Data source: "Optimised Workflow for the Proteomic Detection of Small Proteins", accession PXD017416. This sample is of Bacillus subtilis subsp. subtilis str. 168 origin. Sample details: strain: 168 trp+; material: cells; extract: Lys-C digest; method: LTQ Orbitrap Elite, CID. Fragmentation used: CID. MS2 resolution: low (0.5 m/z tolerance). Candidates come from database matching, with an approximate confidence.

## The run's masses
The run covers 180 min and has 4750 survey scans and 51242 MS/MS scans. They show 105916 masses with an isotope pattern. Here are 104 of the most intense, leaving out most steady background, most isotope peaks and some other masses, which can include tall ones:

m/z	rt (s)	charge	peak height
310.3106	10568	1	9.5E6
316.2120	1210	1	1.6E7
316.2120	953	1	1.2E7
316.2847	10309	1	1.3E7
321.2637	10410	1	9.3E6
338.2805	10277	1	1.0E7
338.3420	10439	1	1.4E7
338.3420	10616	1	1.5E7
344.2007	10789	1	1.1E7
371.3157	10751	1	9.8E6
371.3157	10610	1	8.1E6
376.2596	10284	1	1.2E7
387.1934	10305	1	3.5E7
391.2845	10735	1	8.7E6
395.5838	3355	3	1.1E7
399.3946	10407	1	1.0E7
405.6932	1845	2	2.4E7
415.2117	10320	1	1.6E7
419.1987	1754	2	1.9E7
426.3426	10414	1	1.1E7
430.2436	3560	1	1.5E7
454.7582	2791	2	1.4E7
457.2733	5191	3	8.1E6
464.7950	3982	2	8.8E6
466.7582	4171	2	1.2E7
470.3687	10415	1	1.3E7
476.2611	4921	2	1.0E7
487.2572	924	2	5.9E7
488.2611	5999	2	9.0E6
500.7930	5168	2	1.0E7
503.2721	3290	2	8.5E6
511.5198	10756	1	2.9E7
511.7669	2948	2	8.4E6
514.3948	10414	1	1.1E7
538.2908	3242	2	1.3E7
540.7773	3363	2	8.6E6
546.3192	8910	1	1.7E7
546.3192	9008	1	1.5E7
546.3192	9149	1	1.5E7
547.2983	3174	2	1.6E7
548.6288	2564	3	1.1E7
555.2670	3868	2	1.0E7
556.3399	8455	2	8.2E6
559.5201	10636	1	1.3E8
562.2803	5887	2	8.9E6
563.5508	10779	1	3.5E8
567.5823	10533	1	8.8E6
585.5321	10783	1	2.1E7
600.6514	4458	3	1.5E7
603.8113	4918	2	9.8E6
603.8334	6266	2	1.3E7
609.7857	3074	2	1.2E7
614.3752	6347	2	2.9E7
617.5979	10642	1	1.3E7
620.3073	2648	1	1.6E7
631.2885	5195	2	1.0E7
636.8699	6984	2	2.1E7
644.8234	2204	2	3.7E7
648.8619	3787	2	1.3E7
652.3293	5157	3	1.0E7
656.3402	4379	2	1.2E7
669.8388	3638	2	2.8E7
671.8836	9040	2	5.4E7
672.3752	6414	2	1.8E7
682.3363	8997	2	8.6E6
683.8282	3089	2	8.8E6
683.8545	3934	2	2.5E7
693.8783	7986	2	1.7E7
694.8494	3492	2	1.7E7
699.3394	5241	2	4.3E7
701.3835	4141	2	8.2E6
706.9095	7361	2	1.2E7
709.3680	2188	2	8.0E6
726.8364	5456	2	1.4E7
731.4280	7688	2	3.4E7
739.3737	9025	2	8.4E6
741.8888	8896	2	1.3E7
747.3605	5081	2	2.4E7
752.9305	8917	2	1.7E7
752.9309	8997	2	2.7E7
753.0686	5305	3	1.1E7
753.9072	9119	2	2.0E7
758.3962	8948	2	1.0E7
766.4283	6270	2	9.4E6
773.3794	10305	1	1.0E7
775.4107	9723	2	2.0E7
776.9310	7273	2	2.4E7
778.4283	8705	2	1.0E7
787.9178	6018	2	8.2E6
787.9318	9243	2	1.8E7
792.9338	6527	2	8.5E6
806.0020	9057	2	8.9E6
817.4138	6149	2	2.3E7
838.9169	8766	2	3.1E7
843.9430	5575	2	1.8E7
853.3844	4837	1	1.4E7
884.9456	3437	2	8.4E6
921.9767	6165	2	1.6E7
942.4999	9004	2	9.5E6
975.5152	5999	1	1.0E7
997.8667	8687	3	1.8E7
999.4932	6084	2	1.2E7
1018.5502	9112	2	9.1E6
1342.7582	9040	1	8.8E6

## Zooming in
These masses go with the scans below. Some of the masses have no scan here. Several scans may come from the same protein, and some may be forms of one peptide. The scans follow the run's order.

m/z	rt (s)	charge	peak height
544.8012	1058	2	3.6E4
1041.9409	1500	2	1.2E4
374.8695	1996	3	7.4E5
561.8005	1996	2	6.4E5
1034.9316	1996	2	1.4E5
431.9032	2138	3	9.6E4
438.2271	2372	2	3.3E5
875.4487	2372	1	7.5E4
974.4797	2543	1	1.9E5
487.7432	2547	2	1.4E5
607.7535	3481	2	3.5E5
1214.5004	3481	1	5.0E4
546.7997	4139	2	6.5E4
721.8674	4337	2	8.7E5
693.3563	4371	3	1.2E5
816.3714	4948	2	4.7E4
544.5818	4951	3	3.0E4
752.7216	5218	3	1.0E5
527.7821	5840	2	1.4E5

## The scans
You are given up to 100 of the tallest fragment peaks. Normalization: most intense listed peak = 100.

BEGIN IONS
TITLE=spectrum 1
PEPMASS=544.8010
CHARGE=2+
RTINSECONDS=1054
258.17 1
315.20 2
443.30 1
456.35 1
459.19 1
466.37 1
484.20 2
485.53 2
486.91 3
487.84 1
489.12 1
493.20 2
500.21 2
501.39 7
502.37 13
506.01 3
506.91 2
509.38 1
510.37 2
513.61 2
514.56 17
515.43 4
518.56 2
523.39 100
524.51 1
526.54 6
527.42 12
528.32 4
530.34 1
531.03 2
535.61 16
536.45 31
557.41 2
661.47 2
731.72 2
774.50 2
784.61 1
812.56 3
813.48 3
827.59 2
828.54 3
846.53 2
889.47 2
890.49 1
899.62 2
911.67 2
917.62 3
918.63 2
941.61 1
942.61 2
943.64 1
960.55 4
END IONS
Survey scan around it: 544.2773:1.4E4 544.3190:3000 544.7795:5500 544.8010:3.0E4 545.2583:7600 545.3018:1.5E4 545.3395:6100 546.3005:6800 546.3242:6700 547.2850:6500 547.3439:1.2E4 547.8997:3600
Call: KADIEVK[Carbamyl]DK
Probability: 0.65
Alternatives: KADIEVKDK[Carbamyl], probability 0.25
Fragment matches for the leading candidate: 514.56 y4-H2O | 535.61 parent-H2O++ | 774.50 y6 | 827.59 b7 | 960.55 y8

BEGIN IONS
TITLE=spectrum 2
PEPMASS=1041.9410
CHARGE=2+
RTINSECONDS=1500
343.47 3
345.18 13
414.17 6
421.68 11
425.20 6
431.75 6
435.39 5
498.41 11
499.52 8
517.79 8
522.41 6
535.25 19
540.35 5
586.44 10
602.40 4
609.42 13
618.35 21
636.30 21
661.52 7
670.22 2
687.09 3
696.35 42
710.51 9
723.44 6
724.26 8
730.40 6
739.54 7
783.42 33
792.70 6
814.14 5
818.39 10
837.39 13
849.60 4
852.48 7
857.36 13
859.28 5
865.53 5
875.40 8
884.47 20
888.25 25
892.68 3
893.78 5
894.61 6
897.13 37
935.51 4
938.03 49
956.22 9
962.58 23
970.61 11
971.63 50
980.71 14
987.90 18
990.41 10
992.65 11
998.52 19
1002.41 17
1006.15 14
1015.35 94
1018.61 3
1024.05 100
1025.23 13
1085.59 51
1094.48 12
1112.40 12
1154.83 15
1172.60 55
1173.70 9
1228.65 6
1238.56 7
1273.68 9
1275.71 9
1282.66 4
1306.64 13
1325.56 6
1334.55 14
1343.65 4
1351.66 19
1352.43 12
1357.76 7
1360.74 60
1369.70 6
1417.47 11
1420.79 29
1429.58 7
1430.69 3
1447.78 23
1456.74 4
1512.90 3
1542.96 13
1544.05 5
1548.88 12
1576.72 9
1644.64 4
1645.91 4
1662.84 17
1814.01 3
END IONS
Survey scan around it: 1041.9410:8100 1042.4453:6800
Call: [Carbamidomethyl]-DTFNTSSTSNSTSSSSSNSK
Probability: 0.85
Fragment matches: 435.39 y4 | 522.41 y5 | 535.25 b4 | 609.42 y6 | 618.35 b5-H2O | 636.30 b5 | 696.35 y7 | 723.44 b6 | 783.42 y8 | 884.47 y9 | 956.22 y19++ | 971.63 y10 | 998.52 b9 | 1085.59 y11 | 1094.48 b10-H2O | 1172.60 y12 | 1173.70 y12 isotope | 1273.68 y13 | 1282.66 b12-H2O | 1343.65 y14-NH3 | 1360.74 y14 | 1369.70 b13-H2O | 1447.78 y15 | 1456.74 b14-H2O | 1548.88 y16 | 1662.84 y17

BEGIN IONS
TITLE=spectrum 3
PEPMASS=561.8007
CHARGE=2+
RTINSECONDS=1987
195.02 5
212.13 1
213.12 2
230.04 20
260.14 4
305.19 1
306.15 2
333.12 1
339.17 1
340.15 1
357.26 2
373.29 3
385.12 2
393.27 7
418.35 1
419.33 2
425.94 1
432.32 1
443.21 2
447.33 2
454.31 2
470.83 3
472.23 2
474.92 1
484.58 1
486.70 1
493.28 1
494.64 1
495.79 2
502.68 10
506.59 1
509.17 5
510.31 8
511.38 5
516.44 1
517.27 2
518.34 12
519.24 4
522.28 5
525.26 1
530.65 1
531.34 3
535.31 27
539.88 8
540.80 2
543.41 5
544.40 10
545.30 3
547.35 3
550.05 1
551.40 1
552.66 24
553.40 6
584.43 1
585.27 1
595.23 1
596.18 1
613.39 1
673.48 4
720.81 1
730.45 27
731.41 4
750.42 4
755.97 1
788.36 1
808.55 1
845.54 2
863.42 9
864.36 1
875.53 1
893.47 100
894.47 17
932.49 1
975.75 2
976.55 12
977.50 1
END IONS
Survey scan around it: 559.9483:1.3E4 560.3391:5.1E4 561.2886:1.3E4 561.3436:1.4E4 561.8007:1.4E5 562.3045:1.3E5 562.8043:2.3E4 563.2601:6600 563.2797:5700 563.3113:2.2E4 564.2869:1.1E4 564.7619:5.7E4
Call: TQYGYHIIK
Probability: 0.99
Fragment matches: 230.04 b2 | 260.14 y2 | 373.29 y3 | 393.27 b3 | 447.33 y7++ | 510.31 y4 | 552.66 parent-H2O++ | 673.48 y5 | 730.45 y6 | 731.41 y6 isotope | 750.42 b6 | 863.42 b7 | 864.36 b7 isotope | 893.47 y7 | 894.47 y7 isotope | 976.55 b8 | 977.50 b8 isotope

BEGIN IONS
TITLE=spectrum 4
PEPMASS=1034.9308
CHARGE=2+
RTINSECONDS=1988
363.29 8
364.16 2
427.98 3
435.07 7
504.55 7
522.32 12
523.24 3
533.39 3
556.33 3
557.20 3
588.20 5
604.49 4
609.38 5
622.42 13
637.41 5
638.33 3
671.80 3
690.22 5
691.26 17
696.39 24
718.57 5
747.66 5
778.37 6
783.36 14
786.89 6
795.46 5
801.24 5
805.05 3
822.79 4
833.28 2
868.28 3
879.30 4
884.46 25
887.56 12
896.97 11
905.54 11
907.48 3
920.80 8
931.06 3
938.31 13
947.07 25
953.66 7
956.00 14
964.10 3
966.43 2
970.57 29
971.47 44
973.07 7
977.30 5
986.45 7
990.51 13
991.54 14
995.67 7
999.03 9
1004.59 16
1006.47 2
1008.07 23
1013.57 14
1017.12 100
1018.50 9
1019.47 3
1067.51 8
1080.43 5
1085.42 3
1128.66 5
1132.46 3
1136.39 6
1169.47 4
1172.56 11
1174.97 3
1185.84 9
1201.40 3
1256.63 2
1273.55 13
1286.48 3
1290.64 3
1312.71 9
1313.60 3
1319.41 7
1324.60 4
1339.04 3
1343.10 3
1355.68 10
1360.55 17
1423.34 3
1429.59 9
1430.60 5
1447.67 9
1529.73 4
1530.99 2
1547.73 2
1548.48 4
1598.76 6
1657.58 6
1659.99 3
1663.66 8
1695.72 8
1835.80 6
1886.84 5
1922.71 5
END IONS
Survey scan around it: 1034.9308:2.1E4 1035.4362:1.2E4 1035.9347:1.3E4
Against scan 2, this peptide measures about 14.02 Da lighter. Recurring here: scan 2's y9, y10, y11, y12, y13, y14, y15 and y19++. Moved by the same mass: that scan's b5 to 622.42.
Call: [Carbamyl]-DTFNTSSTSNSTSSSSSNSK
Probability: 0.80
Fragment matches: 522.32 y5 | 523.24 y5 isotope | 609.38 y6 | 622.42 b5 | 637.41 y13++ | 691.26 b6-H2O | 696.39 y7 | 778.37 b7-H2O | 783.36 y8 | 879.30 b8-H2O | 884.46 y9 | 905.54 y18++ | 947.07 y19-H2O++ | 956.00 y19++ | 966.43 b9-H2O | 971.47 y10 | 1067.51 y11-H2O | 1080.43 b10-H2O | 1085.42 y11 | 1172.56 y12 | 1256.63 y13-NH3 | 1273.55 y13 | 1286.48 b12 | 1355.68 b13-H2O | 1360.55 y14 | 1429.59 y15-H2O | 1447.67 y15 | 1529.73 b15-H2O | 1547.73 b15 | 1835.80 b18 | 1922.71 b19

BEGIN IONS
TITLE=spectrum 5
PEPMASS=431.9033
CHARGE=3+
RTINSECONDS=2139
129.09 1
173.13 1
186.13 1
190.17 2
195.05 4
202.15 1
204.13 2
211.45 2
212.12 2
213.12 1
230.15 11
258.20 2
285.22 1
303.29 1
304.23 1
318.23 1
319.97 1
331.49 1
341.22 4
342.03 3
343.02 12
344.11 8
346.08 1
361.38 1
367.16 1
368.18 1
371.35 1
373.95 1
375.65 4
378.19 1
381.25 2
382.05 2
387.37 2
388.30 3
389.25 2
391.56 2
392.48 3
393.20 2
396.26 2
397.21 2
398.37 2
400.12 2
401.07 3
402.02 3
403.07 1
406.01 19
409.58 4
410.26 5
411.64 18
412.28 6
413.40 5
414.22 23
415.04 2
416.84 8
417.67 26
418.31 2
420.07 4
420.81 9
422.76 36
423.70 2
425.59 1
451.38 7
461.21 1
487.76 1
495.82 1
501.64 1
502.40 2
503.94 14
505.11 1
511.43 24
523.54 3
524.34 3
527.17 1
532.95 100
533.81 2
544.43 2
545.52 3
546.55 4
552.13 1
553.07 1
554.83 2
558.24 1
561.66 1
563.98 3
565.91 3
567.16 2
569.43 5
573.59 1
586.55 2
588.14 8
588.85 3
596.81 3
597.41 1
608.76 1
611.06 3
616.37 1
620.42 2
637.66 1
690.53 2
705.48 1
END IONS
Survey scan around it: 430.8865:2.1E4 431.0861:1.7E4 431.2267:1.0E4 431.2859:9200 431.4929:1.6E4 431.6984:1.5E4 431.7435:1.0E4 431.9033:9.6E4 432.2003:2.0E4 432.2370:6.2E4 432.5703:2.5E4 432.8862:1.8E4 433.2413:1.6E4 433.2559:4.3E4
Call: no reliable match

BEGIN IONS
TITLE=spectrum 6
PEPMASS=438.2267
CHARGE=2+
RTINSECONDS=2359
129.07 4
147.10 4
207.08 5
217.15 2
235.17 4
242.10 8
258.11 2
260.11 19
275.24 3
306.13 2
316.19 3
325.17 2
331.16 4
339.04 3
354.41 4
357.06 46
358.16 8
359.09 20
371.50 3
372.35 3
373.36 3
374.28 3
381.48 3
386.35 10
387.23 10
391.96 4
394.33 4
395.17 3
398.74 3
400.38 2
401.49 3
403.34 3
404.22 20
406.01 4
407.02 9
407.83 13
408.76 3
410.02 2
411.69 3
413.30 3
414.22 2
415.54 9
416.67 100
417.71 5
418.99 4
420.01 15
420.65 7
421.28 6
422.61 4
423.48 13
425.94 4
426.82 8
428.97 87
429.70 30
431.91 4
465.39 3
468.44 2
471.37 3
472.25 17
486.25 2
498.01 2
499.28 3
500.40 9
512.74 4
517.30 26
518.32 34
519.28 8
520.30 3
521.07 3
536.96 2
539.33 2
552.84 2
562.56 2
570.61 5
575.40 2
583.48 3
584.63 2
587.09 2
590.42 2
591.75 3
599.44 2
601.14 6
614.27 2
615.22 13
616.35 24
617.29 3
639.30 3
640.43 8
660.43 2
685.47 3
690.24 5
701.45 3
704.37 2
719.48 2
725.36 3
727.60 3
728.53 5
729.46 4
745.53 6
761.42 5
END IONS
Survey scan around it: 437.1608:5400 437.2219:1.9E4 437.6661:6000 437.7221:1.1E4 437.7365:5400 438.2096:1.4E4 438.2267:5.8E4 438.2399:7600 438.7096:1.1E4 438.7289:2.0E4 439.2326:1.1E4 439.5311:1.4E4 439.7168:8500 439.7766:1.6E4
Call: [Carbamyl]-SEVLEQK
Probability: 0.90
Fragment matches: 147.10 y1 | 242.10 b2-H2O | 258.11 y2-NH3 | 260.11 b2 | 275.24 y2 | 331.16 a3 | 359.09 b3 | 404.22 y3 | 428.97 parent-H2O++ | 472.25 b4 | 499.28 y4-H2O | 517.30 y4 | 616.35 y5 | 617.29 y5 isotope

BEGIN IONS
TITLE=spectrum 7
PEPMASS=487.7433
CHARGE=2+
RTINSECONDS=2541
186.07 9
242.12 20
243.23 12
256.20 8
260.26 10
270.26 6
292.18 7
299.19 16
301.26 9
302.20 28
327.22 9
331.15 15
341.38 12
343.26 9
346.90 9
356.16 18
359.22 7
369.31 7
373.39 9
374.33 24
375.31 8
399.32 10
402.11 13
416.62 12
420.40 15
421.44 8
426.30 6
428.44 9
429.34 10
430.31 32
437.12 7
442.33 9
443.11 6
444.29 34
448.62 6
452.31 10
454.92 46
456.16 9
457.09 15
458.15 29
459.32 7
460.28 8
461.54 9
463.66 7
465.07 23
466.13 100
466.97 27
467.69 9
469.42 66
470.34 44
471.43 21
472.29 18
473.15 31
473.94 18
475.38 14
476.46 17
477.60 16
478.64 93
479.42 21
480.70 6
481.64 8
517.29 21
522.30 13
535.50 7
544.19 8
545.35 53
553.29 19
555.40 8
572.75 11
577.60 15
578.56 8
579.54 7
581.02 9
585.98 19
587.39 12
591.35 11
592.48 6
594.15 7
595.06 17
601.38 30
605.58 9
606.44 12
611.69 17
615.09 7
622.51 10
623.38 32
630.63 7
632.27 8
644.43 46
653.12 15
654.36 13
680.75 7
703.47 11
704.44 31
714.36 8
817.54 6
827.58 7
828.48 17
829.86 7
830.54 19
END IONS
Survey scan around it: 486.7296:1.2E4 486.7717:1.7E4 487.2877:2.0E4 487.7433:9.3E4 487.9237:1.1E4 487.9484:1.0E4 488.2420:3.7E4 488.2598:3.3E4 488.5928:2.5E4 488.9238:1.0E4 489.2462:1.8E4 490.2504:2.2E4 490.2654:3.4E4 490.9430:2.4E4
Call: [Carbamyl]-TGEVSDPVK
Probability: 0.85
Fragment matches: 331.15 b3 | 343.26 y3 | 430.31 b4 | 478.64 parent-H2O++ | 517.29 b5 | 545.35 y5 | 632.27 b6 | 644.43 y6 | 828.48 b8 | 830.54 y8

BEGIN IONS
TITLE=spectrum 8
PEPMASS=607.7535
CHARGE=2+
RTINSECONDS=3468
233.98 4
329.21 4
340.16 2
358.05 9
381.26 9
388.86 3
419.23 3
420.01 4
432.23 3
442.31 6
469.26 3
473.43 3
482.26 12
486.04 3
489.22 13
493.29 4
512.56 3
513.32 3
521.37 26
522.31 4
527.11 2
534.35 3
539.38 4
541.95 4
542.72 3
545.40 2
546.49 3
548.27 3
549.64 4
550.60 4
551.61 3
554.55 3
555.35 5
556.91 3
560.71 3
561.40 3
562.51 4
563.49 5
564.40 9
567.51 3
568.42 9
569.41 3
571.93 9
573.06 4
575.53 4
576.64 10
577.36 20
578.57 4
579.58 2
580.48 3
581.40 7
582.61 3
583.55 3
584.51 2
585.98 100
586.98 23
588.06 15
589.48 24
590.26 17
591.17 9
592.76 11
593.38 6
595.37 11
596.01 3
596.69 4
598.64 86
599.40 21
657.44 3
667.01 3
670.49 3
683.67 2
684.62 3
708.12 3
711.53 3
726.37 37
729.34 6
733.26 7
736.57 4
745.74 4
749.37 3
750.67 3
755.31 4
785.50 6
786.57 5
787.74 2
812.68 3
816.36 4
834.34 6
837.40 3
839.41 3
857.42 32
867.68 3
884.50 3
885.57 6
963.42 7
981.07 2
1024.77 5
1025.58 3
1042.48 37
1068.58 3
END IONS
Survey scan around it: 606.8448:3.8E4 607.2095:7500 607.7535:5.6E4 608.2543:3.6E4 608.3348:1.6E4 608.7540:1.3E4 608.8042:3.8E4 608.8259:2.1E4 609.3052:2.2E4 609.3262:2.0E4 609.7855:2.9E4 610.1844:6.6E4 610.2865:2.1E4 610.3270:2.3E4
Call: [Carbamyl]-EGQMDETFSK
Probability: 0.90
Fragment matches: 340.16 b3-H2O | 358.05 b3 | 381.26 y3 | 482.26 y4 | 489.22 b4 | 598.64 parent-H2O++ | 726.37 y6 | 733.26 b6 | 816.36 b7-H2O | 834.34 b7 | 839.41 y7-H2O | 857.42 y7 | 963.42 b8-H2O | 1042.48 y9

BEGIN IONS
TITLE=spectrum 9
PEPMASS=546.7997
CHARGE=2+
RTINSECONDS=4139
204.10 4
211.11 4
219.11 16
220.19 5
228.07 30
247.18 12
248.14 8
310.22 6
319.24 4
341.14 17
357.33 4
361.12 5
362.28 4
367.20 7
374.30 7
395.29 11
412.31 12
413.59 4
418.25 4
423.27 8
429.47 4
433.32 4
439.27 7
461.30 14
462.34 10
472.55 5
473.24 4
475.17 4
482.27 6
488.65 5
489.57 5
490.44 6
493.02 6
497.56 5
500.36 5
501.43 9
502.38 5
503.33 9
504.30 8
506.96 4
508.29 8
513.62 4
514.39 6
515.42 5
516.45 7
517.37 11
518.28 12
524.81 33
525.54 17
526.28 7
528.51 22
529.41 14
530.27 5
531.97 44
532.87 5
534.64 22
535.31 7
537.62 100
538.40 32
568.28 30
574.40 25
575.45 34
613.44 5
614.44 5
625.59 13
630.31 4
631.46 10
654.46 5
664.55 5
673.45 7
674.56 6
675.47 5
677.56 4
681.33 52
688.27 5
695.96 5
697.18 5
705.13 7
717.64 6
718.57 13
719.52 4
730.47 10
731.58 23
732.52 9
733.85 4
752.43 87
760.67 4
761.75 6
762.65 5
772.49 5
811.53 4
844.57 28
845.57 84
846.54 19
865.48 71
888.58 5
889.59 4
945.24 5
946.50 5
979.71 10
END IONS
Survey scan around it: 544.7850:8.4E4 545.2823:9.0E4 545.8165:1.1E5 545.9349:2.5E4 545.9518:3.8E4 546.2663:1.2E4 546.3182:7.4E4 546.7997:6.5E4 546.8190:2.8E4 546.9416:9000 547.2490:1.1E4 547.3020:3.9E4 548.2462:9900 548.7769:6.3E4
Call: INIAIEEYK
Probability: 0.99
Fragment matches: 211.11 b2-NH3 | 228.07 b2 | 310.22 y2 | 341.14 b3 or y5++ | 395.29 b4-NH3 | 412.31 b4 | 439.27 y3 | 508.29 b5-NH3 | 537.62 parent-H2O++ | 568.28 y4 | 654.46 b6 | 681.33 y5 | 752.43 y6 | 865.48 y7 | 946.50 b8

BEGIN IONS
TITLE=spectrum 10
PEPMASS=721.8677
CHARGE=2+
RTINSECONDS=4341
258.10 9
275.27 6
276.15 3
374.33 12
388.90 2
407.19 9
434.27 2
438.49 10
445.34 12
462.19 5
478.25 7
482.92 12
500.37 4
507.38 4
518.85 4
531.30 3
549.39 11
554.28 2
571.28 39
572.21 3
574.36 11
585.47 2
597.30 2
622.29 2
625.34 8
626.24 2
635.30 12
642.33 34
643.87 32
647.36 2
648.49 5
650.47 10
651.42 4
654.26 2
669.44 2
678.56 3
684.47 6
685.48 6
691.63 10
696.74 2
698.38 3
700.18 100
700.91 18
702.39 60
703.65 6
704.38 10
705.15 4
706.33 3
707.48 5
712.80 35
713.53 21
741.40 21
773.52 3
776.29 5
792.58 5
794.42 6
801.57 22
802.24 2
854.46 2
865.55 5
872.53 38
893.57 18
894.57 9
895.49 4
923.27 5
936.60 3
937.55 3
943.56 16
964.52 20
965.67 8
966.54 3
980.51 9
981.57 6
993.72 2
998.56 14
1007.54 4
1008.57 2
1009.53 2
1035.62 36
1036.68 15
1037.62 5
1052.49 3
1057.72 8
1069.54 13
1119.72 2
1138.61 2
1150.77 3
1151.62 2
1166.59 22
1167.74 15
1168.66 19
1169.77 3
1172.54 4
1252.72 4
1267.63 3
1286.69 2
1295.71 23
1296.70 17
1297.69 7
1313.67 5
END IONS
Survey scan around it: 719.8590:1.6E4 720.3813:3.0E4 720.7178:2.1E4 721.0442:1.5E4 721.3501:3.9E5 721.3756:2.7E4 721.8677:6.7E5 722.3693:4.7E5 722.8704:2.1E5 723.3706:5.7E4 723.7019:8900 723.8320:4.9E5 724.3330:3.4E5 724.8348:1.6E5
Call: [Carbamyl]-LNDNAAVQEAVQK
Probability: 0.90
Fragment matches: 258.10 y2-NH3 | 275.27 y2 | 374.33 y3 | 445.34 y4 | 500.37 b4 | 554.28 b5-NH3 | 571.28 b5 | 572.21 b5 isotope | 574.36 y5 | 625.34 b6-NH3 | 626.24 b6-NH3 isotope | 642.33 b6 | 643.87 y12++ | 684.47 y6-H2O | 685.48 y6-NH3 | 702.39 y6 | 712.80 parent-H2O++ | 741.40 b7 | 801.57 y7 | 854.46 y8-H2O | 872.53 y8 | 943.56 y9 | 980.51 b9-H2O | 998.56 b9 | 1052.49 b10-NH3 | 1057.72 y10 | 1069.54 b10 | 1168.66 b11 | 1169.77 b11 isotope | 1172.54 y11 | 1286.69 y12 | 1296.70 b12 | 1297.69 b12 isotope

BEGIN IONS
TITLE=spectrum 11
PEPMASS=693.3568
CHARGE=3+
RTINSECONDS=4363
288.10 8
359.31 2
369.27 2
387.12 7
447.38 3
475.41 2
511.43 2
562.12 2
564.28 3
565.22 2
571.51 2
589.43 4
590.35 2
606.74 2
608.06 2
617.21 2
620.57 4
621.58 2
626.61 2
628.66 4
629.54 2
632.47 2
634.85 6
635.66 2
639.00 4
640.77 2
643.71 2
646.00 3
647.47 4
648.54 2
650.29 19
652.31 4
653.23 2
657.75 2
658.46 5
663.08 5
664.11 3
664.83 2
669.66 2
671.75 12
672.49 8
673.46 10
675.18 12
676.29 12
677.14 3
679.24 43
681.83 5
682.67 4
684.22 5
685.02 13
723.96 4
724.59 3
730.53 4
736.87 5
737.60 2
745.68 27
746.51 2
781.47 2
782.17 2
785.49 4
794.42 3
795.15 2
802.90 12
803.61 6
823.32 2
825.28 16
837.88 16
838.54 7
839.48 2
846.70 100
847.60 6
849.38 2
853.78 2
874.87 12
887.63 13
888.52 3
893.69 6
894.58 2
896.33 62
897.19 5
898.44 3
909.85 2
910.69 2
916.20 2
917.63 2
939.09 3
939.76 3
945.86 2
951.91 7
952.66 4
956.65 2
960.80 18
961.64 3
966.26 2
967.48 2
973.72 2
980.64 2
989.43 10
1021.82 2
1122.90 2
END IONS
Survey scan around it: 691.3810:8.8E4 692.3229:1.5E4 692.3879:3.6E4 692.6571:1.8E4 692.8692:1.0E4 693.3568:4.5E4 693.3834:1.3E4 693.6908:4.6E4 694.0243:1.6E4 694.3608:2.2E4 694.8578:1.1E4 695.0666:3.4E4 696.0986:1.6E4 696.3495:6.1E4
Call: TGEVSDPVK[Carbamyl]TQYGYHIIK
Probability: 0.90
Fragment matches: 288.10 b3 | 387.12 b4 | 647.47 y10++ | 673.46 y5 | 675.18 b12++ | 730.53 y6 | 745.68 y12++ | 802.90 y13++ | 837.88 y14-H2O++ or y14-NH3++ | 846.70 y14++ | 896.33 y15++ | 960.80 y16++ | 989.43 y17++

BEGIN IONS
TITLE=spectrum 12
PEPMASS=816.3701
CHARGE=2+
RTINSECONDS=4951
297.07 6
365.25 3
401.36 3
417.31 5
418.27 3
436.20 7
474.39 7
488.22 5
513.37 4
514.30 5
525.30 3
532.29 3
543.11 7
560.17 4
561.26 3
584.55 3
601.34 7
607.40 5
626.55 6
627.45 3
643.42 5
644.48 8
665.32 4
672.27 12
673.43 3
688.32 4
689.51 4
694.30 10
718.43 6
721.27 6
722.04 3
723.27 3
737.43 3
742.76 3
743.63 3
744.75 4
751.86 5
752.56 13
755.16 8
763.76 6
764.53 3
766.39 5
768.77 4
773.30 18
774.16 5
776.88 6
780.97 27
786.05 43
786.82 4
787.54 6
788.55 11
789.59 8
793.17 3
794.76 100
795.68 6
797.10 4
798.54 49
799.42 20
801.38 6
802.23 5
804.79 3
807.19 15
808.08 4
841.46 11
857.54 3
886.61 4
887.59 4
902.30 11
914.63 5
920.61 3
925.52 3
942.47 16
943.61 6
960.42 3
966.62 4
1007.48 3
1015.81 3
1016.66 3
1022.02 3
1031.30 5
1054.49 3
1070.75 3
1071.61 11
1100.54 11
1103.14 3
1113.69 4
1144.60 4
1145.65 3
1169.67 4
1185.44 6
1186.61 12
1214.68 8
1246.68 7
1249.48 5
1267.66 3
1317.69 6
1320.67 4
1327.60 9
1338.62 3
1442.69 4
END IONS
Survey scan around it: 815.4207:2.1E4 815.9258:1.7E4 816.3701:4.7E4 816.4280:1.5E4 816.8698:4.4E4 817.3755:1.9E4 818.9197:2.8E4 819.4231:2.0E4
Call: EGQMDETFSK[Carbamyl]AAFK
Probability: 0.90
Fragment matches: 297.07 b3-H2O | 365.25 y3 | 436.20 y4 | 543.11 b5-H2O | 607.40 y5 | 672.27 b6-H2O | 673.43 b6-H2O isotope | 694.30 y6 | 773.30 b7-H2O | 807.19 parent-H2O++ | 841.46 y7 | 942.47 y8 | 943.61 y8 isotope | 1054.49 y9-NH3 | 1071.61 y9 | 1186.61 y10 | 1249.48 b11-H2O | 1317.69 y11 | 1338.62 b12

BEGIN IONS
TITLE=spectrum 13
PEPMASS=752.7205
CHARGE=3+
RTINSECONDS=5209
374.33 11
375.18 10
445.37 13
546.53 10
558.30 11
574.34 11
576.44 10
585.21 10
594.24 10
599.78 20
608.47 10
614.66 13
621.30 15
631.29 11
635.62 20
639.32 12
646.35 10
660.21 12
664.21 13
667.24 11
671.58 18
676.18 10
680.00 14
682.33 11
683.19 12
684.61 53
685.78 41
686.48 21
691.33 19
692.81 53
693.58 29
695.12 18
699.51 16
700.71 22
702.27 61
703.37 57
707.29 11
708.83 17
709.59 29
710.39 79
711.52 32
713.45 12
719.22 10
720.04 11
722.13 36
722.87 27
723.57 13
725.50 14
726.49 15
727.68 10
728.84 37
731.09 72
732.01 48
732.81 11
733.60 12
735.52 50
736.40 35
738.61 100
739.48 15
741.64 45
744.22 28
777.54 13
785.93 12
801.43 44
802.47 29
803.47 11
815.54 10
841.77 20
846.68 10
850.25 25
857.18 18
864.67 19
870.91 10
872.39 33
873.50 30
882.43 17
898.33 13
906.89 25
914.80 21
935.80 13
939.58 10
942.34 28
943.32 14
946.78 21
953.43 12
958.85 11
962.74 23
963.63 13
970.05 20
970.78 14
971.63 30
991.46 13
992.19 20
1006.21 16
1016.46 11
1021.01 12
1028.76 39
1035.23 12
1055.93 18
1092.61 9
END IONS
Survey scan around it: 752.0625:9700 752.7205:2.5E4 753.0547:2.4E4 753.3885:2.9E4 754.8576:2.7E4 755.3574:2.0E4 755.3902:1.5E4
Compared with scan 10, this peptide measures about 813.42 Da heavier. Shared peaks include scan 10's y3, y4, y5, y6, y7 and y8.
Call: SEVLEQK[Carbamyl]LNDNAAVQEAVQK
Probability: 0.80
Fragment matches: 374.33 y3 | 445.37 y4 | 558.30 b5 | 574.34 y5 | 692.81 b12++ | 702.27 y6 | 728.84 b13++ | 785.93 y14++ | 801.43 y7 | 802.47 y7 isotope | 872.39 y8 | 991.46 b18++

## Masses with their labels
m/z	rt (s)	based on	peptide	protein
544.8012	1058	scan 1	KADIEVK[Carbamyl]DK (site uncertain)	prsA
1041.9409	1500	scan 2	[Carbamidomethyl]-DTFNTSSTSNSTSSSSSNSK	prsA
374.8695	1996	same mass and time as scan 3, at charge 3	TQYGYHIIK	prsA
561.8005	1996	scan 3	TQYGYHIIK	prsA
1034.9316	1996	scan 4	[Carbamyl]-DTFNTSSTSNSTSSSSSNSK (uncertain)	prsA, if the peptide is right
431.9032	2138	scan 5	unassigned	-
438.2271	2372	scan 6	[Carbamyl]-SEVLEQK	prsA
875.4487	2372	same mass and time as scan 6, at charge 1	[Carbamyl]-SEVLEQK	prsA
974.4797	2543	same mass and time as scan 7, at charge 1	[Carbamyl]-TGEVSDPVK	prsA
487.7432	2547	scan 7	[Carbamyl]-TGEVSDPVK	prsA
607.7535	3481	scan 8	[Carbamyl]-EGQMDETFSK	prsA
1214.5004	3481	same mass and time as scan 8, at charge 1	[Carbamyl]-EGQMDETFSK	prsA
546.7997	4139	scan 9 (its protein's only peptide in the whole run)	INIAIEEYK	divIB (rests on one peptide)
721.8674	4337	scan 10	[Carbamyl]-LNDNAAVQEAVQK	prsA
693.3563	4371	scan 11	TGEVSDPVK[Carbamyl]TQYGYHIIK	prsA
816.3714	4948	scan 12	EGQMDETFSK[Carbamyl]AAFK	prsA
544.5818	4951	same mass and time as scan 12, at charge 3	EGQMDETFSK[Carbamyl]AAFK	prsA
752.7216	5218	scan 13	SEVLEQK[Carbamyl]LNDNAAVQEAVQK (uncertain)	prsA, if the peptide is right
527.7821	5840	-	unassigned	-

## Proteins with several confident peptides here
- Scans 1, 2, 3, 6, 7, 8, 10, 11 and 12: 9 peptides of Foldase protein PrsA (prsA, P24327). These scans cover residues 188-201, 204-221, 238-257, 261-269 and 273-292 of its 292 residues. Scans 4 and 13 may belong here too.